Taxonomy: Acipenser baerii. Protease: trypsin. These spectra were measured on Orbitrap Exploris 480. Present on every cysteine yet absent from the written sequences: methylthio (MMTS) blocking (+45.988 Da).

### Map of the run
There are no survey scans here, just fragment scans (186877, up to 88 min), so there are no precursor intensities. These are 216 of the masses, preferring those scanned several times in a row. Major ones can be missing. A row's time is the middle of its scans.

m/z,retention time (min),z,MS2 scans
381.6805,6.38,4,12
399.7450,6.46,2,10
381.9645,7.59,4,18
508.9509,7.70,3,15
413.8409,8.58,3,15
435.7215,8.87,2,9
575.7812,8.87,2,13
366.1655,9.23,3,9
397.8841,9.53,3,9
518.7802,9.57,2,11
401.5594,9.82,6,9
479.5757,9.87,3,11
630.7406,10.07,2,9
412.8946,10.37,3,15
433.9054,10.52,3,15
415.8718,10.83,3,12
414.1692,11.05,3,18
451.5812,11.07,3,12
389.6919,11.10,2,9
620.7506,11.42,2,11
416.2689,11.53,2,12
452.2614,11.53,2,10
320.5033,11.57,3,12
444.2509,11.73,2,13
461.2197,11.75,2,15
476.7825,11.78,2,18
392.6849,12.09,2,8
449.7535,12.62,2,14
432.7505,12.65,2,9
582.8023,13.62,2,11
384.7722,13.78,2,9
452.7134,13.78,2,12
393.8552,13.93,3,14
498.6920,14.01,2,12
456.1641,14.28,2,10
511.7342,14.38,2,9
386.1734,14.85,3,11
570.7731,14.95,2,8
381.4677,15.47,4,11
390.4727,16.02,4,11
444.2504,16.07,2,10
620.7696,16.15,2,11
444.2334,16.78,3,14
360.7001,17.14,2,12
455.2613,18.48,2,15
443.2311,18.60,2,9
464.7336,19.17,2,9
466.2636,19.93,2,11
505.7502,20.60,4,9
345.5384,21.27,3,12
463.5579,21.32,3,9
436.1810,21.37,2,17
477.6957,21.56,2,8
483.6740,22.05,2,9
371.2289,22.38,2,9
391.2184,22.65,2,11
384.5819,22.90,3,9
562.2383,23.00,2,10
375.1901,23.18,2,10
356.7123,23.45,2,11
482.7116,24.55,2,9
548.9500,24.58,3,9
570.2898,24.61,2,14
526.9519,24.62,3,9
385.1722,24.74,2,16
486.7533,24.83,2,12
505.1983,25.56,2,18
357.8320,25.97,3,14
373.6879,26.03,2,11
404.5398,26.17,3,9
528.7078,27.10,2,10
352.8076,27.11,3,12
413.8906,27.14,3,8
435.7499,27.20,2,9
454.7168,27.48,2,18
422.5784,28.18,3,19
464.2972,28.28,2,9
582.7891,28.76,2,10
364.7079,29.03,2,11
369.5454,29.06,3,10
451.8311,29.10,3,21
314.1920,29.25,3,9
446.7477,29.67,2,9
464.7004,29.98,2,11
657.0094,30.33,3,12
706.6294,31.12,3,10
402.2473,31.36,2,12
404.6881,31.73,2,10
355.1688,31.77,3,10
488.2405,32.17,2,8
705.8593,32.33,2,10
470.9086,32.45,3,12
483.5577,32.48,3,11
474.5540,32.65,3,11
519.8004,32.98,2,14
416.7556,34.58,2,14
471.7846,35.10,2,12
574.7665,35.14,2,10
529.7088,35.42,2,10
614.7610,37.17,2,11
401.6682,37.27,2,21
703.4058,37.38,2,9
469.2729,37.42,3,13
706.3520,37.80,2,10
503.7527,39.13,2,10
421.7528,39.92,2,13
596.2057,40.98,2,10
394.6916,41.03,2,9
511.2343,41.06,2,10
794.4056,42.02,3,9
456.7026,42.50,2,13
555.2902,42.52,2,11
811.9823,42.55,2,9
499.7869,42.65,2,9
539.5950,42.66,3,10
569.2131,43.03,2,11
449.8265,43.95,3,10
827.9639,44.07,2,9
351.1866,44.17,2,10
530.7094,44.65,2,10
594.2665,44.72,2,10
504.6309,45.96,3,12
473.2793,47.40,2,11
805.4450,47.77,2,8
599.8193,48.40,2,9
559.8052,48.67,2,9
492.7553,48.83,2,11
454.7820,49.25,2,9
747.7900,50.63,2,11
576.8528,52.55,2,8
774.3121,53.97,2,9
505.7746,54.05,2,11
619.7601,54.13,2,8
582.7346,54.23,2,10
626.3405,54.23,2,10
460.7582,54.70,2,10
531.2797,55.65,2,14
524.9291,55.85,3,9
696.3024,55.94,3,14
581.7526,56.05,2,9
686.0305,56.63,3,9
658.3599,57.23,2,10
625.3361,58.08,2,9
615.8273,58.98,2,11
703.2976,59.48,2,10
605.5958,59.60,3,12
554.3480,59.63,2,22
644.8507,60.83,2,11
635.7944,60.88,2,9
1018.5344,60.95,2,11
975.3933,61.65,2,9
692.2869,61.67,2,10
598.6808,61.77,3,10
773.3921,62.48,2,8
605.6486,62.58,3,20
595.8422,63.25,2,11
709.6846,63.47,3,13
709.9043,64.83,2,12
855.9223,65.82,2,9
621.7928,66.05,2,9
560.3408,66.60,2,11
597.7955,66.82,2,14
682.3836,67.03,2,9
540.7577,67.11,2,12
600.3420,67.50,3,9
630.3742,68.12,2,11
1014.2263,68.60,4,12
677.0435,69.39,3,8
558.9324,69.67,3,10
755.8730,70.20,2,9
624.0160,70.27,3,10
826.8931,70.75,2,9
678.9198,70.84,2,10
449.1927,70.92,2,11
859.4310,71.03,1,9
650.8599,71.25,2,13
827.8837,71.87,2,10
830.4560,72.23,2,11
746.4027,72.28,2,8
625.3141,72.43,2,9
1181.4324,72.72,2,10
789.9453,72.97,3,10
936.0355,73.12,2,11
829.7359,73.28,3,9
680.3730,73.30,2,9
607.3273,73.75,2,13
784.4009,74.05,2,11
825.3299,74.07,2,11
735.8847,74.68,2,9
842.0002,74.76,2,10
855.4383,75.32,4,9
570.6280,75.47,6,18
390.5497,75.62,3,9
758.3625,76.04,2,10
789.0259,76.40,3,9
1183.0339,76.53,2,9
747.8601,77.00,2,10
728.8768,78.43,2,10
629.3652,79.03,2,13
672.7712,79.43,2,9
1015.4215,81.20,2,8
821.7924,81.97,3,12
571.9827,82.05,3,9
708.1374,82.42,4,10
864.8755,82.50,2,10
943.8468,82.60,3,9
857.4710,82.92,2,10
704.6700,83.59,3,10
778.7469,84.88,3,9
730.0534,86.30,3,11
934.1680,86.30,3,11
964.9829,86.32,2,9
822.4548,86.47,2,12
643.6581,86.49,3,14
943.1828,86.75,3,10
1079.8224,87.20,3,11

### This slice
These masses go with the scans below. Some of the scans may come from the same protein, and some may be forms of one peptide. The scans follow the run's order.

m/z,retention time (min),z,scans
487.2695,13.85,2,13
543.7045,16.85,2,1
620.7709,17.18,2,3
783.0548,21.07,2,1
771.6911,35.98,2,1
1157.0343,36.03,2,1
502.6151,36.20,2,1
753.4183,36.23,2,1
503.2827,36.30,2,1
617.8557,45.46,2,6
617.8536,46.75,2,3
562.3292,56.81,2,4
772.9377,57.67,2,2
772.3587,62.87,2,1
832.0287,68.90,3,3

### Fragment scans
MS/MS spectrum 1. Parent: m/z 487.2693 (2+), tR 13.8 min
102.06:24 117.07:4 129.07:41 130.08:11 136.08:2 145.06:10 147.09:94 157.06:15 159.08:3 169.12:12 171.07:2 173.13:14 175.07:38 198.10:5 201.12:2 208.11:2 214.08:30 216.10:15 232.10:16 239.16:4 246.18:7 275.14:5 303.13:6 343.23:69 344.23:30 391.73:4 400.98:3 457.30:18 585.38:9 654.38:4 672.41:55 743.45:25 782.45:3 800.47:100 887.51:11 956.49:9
Best hit: unassigned

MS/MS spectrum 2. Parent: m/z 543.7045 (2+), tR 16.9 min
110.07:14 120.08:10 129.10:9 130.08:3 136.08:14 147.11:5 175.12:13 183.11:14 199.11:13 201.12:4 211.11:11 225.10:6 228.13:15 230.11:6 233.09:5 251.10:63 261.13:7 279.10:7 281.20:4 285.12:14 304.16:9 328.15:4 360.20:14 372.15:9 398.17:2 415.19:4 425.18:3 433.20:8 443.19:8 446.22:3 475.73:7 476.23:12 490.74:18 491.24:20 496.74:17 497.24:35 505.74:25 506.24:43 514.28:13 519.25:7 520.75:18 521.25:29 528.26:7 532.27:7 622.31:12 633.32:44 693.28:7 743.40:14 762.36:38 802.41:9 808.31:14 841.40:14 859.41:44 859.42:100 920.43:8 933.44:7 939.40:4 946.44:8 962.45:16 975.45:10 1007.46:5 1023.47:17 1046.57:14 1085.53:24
Best hit: DYDSYASHE (confidence 0.99)
Fragment annotation: 110.07 (H immonium); 136.08 (Y immonium); 251.10 (a2); 279.10 (b2); 285.12 (y2); 372.15 (y3); 443.19 (y4); 693.28 (y6); 808.31 (y7)

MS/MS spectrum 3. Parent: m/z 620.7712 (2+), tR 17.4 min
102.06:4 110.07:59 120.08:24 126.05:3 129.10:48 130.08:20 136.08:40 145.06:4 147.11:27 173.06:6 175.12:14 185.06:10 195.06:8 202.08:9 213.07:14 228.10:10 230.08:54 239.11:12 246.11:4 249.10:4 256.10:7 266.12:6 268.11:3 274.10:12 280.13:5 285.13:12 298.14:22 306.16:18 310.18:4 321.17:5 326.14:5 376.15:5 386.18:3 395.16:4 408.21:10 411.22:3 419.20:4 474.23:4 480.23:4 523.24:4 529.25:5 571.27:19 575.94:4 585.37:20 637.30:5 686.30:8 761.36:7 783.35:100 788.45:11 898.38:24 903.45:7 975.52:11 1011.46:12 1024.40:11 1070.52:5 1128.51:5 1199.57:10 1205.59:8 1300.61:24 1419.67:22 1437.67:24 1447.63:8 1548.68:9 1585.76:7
Best hit: not identified
Several fragments fit a peptide of similar m/z: DGTFHTEYNRPETYK (3+, m/z 619.95): 147.11 (y1); 173.06 (b2); 274.10 (b3); 310.18 (y2); 411.22 (y3); 1199.57 (y9); 1300.61 (y10); 1437.67 (y11); 1447.63 (b12); 1548.68 (b13)

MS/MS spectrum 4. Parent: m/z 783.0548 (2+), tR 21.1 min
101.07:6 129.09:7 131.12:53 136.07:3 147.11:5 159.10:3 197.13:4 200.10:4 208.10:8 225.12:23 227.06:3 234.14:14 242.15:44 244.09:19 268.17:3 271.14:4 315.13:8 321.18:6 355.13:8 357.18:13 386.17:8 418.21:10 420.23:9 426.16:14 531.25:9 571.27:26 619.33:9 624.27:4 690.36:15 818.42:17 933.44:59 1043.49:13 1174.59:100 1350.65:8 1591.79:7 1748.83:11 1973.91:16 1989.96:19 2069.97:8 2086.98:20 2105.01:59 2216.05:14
Best hit: not identified

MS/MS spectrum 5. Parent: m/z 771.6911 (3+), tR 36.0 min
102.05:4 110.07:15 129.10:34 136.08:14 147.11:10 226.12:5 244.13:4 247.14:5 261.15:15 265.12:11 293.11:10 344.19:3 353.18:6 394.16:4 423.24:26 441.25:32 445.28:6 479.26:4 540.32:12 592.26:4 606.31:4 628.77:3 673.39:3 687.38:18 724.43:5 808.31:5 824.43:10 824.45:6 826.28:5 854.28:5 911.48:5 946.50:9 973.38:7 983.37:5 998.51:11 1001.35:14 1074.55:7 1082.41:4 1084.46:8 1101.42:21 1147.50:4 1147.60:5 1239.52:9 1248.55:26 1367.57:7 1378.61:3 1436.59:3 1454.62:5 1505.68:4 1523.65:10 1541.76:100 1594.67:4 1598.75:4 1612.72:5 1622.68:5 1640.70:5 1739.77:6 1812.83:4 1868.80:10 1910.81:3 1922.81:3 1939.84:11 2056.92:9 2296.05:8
Best hit: KQEDVDEEEHQSWVEALNK (confidence 0.99)
Fragment annotation: 110.07 (H immonium); 129.10 (y1-H2O); 244.13 (y2-NH3); 261.15 (y2); 445.28 (y4); 606.31 (y10²⁺); 673.39 (y6); 946.50 (y8); 1074.55 (y9); 1084.46 (b9-H2O); 1239.52 (b10); 1367.57 (b11); 1436.59 (b12-H2O); 1454.62 (b12); 1598.75 (y13); 1622.68 (b13-H2O); 1640.70 (b13); 1739.77 (b14); 1812.83 (y15); 1868.80 (b15); 1910.81 (y16-NH3); 1922.81 (b16-NH3); 1939.84 (b16); 2056.92 (y17)

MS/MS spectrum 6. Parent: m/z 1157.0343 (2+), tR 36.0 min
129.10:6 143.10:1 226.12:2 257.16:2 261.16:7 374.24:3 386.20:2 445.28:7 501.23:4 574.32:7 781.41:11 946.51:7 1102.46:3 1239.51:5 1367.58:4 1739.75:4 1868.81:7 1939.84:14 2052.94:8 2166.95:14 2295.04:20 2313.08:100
The same neutral mass as scan 5, in a different charge state and at about the same time. Recurring here: that scan's b10, b11, b14, b15, b16, y2, y4 and y8.
Best hit: KQEDVDEEEHQSWVEALNK (confidence 0.99)
Fragment annotation: 129.10 (y1-H2O); 257.16 (b2); 261.16 (y2); 374.24 (y3); 386.20 (b3); 445.28 (y4); 501.23 (b4); 574.32 (y5); 946.51 (y8); 1102.46 (b9); 1239.51 (b10); 1367.58 (b11); 1739.75 (b14); 1868.81 (b15); 1939.84 (b16); 2052.94 (b17); 2166.95 (b18); 2313.08 (precursor)

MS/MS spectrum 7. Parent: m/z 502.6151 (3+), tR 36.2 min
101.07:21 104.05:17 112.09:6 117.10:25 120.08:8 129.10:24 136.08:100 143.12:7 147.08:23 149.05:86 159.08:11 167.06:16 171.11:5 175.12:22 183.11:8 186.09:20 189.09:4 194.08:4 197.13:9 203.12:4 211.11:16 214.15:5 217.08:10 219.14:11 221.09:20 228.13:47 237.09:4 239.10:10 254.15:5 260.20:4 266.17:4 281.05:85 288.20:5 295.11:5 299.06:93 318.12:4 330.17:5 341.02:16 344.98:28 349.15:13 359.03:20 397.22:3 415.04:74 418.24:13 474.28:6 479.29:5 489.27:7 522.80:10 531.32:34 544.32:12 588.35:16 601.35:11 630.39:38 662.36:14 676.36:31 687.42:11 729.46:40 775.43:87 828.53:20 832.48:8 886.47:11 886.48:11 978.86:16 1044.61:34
Best hit: YGQISEVVVIKDR (confidence 0.99)
Fragment annotation: 101.07 (Q immonium); 112.09 (R-NH3 immonium); 136.08 (Y immonium); 175.12 (y1); 266.17 (y4²⁺); 349.15 (b3); 418.24 (y3); 479.29 (y8²⁺); 522.80 (y9²⁺); 531.32 (y4); 630.39 (y5); 729.46 (y6); 828.53 (y7); 1044.61 (y9)

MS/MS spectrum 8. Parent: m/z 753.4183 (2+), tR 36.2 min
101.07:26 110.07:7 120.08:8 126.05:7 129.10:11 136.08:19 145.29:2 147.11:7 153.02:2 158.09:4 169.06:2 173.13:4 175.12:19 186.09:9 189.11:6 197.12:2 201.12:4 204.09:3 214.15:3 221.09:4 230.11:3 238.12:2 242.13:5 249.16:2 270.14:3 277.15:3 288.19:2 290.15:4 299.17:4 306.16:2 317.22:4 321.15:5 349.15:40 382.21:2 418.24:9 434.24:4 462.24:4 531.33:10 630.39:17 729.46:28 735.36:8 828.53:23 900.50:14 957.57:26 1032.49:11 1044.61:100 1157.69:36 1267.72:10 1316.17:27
Same neutral mass as scan 7, in a different charge state and at about the same time. The peaks in common include scan 7's b3, y1, y3, y4, y5, y6, y7 and y9.
Best hit: YGQISEVVVIKDR (confidence 0.99)
Fragment annotation: 101.07 (Q immonium); 136.08 (Y immonium); 158.09 (y1-NH3); 173.13 (internal-IS-CO); 175.12 (y1); 186.09 (internal-GQ); 201.12 (internal-IS); 221.09 (b2); 290.15 (y2); 299.17 (internal-GQI); 321.15 (a3); 349.15 (b3); 418.24 (y3); 434.24 (a4); 462.24 (b4); 531.33 (y4); 630.39 (y5); 729.46 (y6); 828.53 (y7); 957.57 (y8); 1044.61 (y9); 1157.69 (y10); 1267.72 (y11-H2O)

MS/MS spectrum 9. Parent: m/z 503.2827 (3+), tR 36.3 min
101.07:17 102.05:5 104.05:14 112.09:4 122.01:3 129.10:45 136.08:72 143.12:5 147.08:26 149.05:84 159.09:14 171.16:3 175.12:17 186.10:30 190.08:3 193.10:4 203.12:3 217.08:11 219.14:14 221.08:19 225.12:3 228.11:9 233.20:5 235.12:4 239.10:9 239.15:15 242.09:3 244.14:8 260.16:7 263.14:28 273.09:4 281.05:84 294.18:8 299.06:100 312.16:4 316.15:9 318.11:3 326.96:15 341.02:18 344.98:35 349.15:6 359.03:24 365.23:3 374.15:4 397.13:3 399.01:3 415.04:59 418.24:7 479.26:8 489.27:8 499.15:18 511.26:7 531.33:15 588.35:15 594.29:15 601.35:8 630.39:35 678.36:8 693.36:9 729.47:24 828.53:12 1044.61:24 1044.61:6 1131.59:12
Best hit: YGQISEVVVIKDR with an M+2 precursor (confidence 0.99)
Fragment annotation: 101.07 (Q immonium); 112.09 (R-NH3 immonium); 136.08 (Y immonium); 175.12 (y1); 193.10 (a2); 316.15 (internal-SEV); 349.15 (b3); 365.23 (y6²⁺); 418.24 (y3); 531.33 (y4); 630.39 (y5); 729.47 (y6); 828.53 (y7); 1044.61 (y9)

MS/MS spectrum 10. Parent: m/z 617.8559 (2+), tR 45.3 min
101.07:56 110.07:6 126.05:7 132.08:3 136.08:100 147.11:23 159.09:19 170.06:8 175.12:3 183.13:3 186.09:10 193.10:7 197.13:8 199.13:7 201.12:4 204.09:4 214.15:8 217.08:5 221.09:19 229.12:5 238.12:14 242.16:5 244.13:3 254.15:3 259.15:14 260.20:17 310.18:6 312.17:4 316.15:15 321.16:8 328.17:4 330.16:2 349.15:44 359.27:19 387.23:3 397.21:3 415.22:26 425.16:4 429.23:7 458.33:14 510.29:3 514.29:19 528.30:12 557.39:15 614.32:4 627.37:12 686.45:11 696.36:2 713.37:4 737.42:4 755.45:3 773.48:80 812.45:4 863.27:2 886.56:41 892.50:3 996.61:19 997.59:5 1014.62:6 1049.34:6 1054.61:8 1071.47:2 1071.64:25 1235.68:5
Compared with scan 8, the neutral mass is about 271.12 Da lighter. Recurring here: scan 8's b2 and b3. Shifted by that mass: scan 8's y4 to 260.20 (y2 here), y5 to 359.27 (y3 here), y6 to 458.33 (y4 here), y8 to 686.45 (y6 here), y9 to 773.48 (y7 here).
Best hit: YGQISEVVVIK (confidence 0.99)
Fragment annotation: 101.07 (Q immonium); 136.08 (Y immonium); 186.09 (internal-GQ); 193.10 (a2); 201.12 (internal-IS); 217.08 (internal-SE); 221.09 (b2); 229.12 (internal-EV); 260.20 (y2); 316.15 (internal-SEV); 321.16 (a3); 349.15 (b3); 359.27 (y3); 415.22 (internal-SEVV); 429.23 (internal-ISEV); 458.33 (y4); 686.45 (y6); 773.48 (y7); 886.56 (y8); 996.61 (y9-H2O); 997.59 (y9-NH3); 1014.62 (y9); 1054.61 (y10-NH3); 1071.64 (y10)

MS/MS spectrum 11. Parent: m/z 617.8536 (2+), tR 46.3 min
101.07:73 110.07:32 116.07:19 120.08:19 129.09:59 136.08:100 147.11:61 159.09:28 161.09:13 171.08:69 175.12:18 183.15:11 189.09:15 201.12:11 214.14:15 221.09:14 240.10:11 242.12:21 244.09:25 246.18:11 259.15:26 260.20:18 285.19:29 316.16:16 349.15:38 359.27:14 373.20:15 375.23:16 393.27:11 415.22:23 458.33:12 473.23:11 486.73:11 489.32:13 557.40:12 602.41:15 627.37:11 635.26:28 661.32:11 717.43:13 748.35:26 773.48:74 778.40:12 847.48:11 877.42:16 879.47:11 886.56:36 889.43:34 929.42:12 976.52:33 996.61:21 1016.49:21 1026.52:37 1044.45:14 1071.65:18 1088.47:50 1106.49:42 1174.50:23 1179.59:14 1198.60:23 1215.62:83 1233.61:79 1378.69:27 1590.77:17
Same precursor as scan 10. Recurring here: that scan's b2, b3, y2, y3, y4, y7, y8 and y10.
Best hit: YGQISEVVVIK (confidence 0.99)
Fragment annotation: 136.08 (Y immonium); 147.11 (y1); 221.09 (b2); 260.20 (y2); 349.15 (b3); 359.27 (y3); 415.22 (internal-SEVV); 458.33 (y4); 557.40 (y5); 773.48 (y7); 886.56 (y8); 996.61 (y9-H2O); 1071.65 (y10)

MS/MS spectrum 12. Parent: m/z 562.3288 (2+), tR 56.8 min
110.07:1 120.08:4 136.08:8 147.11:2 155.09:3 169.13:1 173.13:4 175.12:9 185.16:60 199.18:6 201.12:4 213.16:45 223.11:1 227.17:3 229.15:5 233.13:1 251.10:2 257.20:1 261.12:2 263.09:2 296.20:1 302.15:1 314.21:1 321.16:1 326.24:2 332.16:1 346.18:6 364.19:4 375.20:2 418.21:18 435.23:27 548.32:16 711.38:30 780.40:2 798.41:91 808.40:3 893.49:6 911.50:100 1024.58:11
Best hit: VLLSYIPYR (confidence 0.99)
Fragment annotation: 136.08 (Y immonium); 173.13 (internal-LS-CO); 175.12 (y1); 185.16 (a2); 199.18 (internal-LL-CO); 201.12 (internal-LS); 213.16 (b2); 223.11 (internal-SY-CO); 227.17 (internal-LL); 233.13 (internal-PY-CO); 251.10 (internal-SY); 261.12 (internal-PY); 296.20 (internal-LLS-H2O); 314.21 (internal-LLS); 321.16 (y2-NH3); 326.24 (b3); 346.18 (internal-LSY-H2O); 364.19 (internal-LSY); 418.21 (y3-NH3); 435.23 (y3); 548.32 (y4); 711.38 (y5); 780.40 (y6-H2O); 798.41 (y6); 893.49 (y7-H2O); 911.50 (y7); 1024.58 (y8)

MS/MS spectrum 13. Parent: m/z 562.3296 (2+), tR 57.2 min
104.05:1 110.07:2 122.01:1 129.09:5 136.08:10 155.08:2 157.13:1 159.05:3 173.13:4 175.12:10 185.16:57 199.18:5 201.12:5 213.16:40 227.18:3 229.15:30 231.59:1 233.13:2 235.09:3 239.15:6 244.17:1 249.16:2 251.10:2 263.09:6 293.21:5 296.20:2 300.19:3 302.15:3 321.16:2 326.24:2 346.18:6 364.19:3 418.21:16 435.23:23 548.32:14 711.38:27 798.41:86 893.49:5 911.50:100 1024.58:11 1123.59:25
The same precursor as scan 12 and at about the same time. Recurring here: that scan's b3, y1, y3, y4, y5, y6, y7 and y8.
Best hit: VLLSYIPYR (confidence 0.99)
Fragment annotation: 136.08 (Y immonium); 173.13 (internal-LS-CO); 175.12 (y1); 185.16 (a2); 199.18 (internal-LL-CO); 201.12 (internal-LS); 213.16 (b2); 227.18 (internal-LL); 251.10 (internal-SY); 321.16 (y2-NH3); 326.24 (b3); 346.18 (internal-LSY-H2O); 364.19 (internal-LSY); 418.21 (y3-NH3); 435.23 (y3); 548.32 (y4); 711.38 (y5); 798.41 (y6); 893.49 (y7-H2O); 911.50 (y7); 1024.58 (y8)

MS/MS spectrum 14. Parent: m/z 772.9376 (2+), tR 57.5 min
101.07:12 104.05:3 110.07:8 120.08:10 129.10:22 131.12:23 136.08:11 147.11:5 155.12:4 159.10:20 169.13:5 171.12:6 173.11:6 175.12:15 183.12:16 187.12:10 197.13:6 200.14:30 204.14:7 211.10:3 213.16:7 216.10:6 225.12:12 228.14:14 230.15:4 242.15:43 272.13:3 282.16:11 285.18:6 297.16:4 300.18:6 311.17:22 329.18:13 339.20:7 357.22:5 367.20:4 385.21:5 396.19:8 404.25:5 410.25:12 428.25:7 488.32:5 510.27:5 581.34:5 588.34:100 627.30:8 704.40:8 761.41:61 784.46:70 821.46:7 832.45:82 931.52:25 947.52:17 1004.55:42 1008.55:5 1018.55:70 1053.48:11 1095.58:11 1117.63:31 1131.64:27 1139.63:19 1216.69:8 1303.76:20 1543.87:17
Best hit: LQSVLGYPVPSSIGK (confidence 0.99)
Fragment annotation: 101.07 (Q immonium); 136.08 (Y immonium); 147.11 (y1); 204.14 (y2); 213.16 (internal-VL); 216.10 (internal-QS); 225.12 (b2-NH3); 242.15 (b2); 272.13 (internal-PSS); 311.17 (b3-H2O); 329.18 (b3); 357.22 (internal-SVLG); 385.21 (internal-PSSI); 404.25 (y4); 428.25 (b4); 581.34 (b6-NH3); 588.34 (y6); 761.41 (b7); 784.46 (y8); 947.52 (y9); 1004.55 (y10); 1117.63 (y11); 1216.69 (y12)
Likely co-fragmented peptide: QVANMTKPTTIISVAGDTVTLR (3+, m/z 772.76): 175.12 (y1); 488.32 (y4); 704.40 (y6); 832.45 (y8); 931.52 (y9); 1018.55 (y10); 1131.64 (y11); 1543.87 (y15)

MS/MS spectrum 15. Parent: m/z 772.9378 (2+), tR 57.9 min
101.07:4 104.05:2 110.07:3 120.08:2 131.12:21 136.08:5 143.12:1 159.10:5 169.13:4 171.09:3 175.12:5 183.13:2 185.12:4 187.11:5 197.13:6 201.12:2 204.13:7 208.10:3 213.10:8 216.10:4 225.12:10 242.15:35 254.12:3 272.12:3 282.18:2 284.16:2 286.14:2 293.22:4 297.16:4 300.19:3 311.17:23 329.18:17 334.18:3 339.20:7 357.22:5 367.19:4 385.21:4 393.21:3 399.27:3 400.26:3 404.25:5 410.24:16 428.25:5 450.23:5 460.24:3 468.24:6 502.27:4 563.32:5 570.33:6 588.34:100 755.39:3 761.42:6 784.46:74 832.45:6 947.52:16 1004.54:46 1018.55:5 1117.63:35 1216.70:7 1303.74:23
The same precursor as scan 14 and at about the same time. Shared peaks include that scan's y2, y4, y6, y8, y9, y10, y11 and y12.
Best hit: LQSVLGYPVPSSIGK (confidence 0.99)
Fragment annotation: 101.07 (Q immonium); 136.08 (Y immonium); 201.12 (internal-SI); 204.13 (y2); 216.10 (internal-QS); 225.12 (b2-NH3); 242.15 (b2); 254.12 (internal-PSS-H2O); 272.12 (internal-PSS); 284.16 (internal-VPS); 300.19 (y3-NH3); 311.17 (b3-H2O); 329.18 (b3); 334.18 (internal-LGY); 385.21 (internal-PSSI); 400.26 (a4); 404.25 (y4); 410.24 (b4-H2O); 428.25 (b4); 468.24 (internal-PVPSS); 570.33 (y6-H2O); 588.34 (y6); 761.42 (b7); 784.46 (y8); 947.52 (y9); 1004.54 (y10); 1117.63 (y11); 1216.70 (y12)

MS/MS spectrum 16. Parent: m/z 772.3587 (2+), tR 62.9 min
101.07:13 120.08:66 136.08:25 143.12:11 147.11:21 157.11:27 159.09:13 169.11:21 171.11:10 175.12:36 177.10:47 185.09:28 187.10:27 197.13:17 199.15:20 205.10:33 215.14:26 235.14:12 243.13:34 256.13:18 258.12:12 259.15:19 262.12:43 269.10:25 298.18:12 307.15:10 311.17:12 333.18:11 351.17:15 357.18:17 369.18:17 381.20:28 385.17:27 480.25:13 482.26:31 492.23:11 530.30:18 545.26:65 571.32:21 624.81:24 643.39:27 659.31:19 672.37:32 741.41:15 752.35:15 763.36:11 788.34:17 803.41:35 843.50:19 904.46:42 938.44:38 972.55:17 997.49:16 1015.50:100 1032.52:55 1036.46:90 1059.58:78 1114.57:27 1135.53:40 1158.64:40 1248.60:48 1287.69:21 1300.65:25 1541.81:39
Best hit: GFGFVTFENPDDAK (confidence 0.99)
Fragment annotation: 120.08 (F immonium); 147.11 (y1); 177.10 (a2); 205.10 (b2); 262.12 (b3); 333.18 (y3); 545.26 (y5); 659.31 (y6); 763.36 (precursor-H2O²⁺); 788.34 (y7); 1036.46 (y9); 1135.53 (y10)

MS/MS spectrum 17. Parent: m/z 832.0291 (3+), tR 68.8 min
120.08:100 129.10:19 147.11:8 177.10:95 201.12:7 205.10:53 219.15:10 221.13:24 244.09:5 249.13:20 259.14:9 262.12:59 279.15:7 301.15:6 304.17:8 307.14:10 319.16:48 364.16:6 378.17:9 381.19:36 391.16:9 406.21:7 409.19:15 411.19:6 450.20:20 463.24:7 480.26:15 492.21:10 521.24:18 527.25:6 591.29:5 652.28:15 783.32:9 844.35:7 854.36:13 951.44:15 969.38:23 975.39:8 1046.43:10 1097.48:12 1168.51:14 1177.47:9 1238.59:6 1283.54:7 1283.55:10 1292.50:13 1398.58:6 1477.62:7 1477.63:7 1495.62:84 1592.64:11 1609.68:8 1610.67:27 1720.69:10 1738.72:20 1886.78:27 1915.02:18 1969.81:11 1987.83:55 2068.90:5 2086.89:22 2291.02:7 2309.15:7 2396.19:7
Against scan 16, this peptide measures about 950.36 Da heavier. Recurring here: scan 16's b3 and y1. Moved by the same mass: that scan's y3 to 1283.54 (y12 here), y5 to 1495.62 (y14 here), y6 to 1609.68 (y15 here), y7 to 1738.72 (y16 here).
Best hit: GFGFVTFENPDDAKDAMMAMN(deam)GK (confidence 0.95)
Fragment annotation: 120.08 (F immonium); 129.10 (y1-H2O); 147.11 (y1); 177.10 (a2); 201.12 (internal-VT); 221.13 (internal-TF-CO); 244.09 (internal-EN); 249.13 (internal-TF); 262.12 (b3); 304.17 (internal-GFV); 319.16 (y3); 381.19 (a4); 391.16 (internal-FEN); 409.19 (b4); 450.20 (y4); 492.21 (internal-TFEN); 521.24 (y5); 527.25 (internal-PDDAK); 652.28 (y6); 783.32 (y7); 854.36 (y8); 969.38 (y9); 1097.48 (y10); 1168.51 (y11); 1283.54 (y12); 1398.58 (y13); 1477.62 (y14-H2O); 1495.62 (y14); 1592.64 (y15-NH3); 1609.68 (y15); 1720.69 (y16-H2O); 1738.72 (y16); 1969.81 (y18-NH3)

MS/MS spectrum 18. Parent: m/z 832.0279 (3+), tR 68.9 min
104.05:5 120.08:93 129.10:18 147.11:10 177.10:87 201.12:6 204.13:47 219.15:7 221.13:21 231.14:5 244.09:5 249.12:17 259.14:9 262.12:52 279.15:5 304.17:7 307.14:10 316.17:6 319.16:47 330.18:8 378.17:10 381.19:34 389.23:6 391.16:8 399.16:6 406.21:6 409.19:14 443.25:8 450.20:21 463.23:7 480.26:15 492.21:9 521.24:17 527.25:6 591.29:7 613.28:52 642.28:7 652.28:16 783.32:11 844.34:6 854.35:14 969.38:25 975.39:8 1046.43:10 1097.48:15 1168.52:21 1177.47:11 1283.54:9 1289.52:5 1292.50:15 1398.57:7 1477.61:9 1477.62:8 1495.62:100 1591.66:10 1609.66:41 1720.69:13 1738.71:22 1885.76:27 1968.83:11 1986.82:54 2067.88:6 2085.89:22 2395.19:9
Same precursor as scan 17 and at about the same time. Recurring here: scan 17's y9, y10, y11, y12, y13, y14, y15 and y16.
Best hit: GFGFVTFENPDDAKDAMMAMN(deam)GK (confidence 0.99)
Fragment annotation: 104.05 (M immonium); 120.08 (F immonium); 129.10 (y1-H2O); 147.11 (y1); 177.10 (a2); 201.12 (internal-VT); 204.13 (y2); 221.13 (internal-TF-CO); 244.09 (internal-EN); 249.12 (internal-TF); 262.12 (b3); 304.17 (internal-GFV); 319.16 (y3); 381.19 (a4); 391.16 (internal-FEN); 409.19 (b4); 450.20 (y4); 492.21 (internal-TFEN); 521.24 (y5); 527.25 (internal-PDDAK); 591.29 (b6-H2O); 642.28 (y12²⁺); 652.28 (y6); 783.32 (y7); 854.35 (y8); 969.38 (y9); 1097.48 (y10); 1168.52 (y11); 1283.54 (y12); 1398.57 (y13); 1477.61 (y14-H2O); 1495.62 (y14); 1591.66 (y15-H2O); 1609.66 (y15); 1720.69 (y16-H2O); 1738.71 (y16); 1885.76 (y17); 1968.83 (y18-H2O); 1986.82 (y18); 2067.88 (y19-H2O); 2085.89 (y19)

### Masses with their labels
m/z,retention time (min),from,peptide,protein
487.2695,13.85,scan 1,unassigned,-
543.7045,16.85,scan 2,DYDSYASHE,cirbp-b
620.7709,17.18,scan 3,unassigned,-
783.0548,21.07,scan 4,unassigned,-
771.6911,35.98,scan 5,KQEDVDEEEHQSWVEALNK,Hydroxysteroid 11-beta-dehydrogenase 1-like protein (A0A444UWH4)
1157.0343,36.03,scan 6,KQEDVDEEEHQSWVEALNK,Hydroxysteroid 11-beta-dehydrogenase 1-like protein (A0A444UWH4)
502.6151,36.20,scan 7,YGQISEVVVIKDR,cirbp-b
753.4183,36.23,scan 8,YGQISEVVVIKDR,cirbp-b
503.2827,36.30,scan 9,YGQISEVVVIKDR with an M+2 precursor,cirbp-b
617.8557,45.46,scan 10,YGQISEVVVIK,cirbp-b
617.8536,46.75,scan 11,YGQISEVVVIK,cirbp-b
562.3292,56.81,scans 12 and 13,VLLSYIPYR,Hydroxysteroid 11-beta-dehydrogenase 1-like protein (A0A444UWH4)
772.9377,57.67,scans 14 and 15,LQSVLGYPVPSSIGK,Hydroxysteroid 11-beta-dehydrogenase 1-like protein (A0A444UWH4)
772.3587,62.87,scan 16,GFGFVTFENPDDAK,cirbp-b
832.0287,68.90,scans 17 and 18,GFGFVTFENPDDAKDAMMAMN(deam)GK,cirbp-b

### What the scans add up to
- Scans 2, 7, 8, 9, 10, 11, 16, 17 and 18: 5 peptides of Cold-inducible RNA-binding protein B-like isoform X1 (cirbp-b, A0AAD8FXR1, Acipenser oxyrinchus). These scans cover residues 28-40, 47-69 and 167-175 of its 175 residues.
- Scans 5, 6, 12, 13, 14 and 15: 3 peptides of Hydroxysteroid 11-beta-dehydrogenase 1-like protein (EOD39_20056, A0A444UWH4, Acipenser ruthenus). These scans cover residues 47-70 and 92-110 of its 274 residues.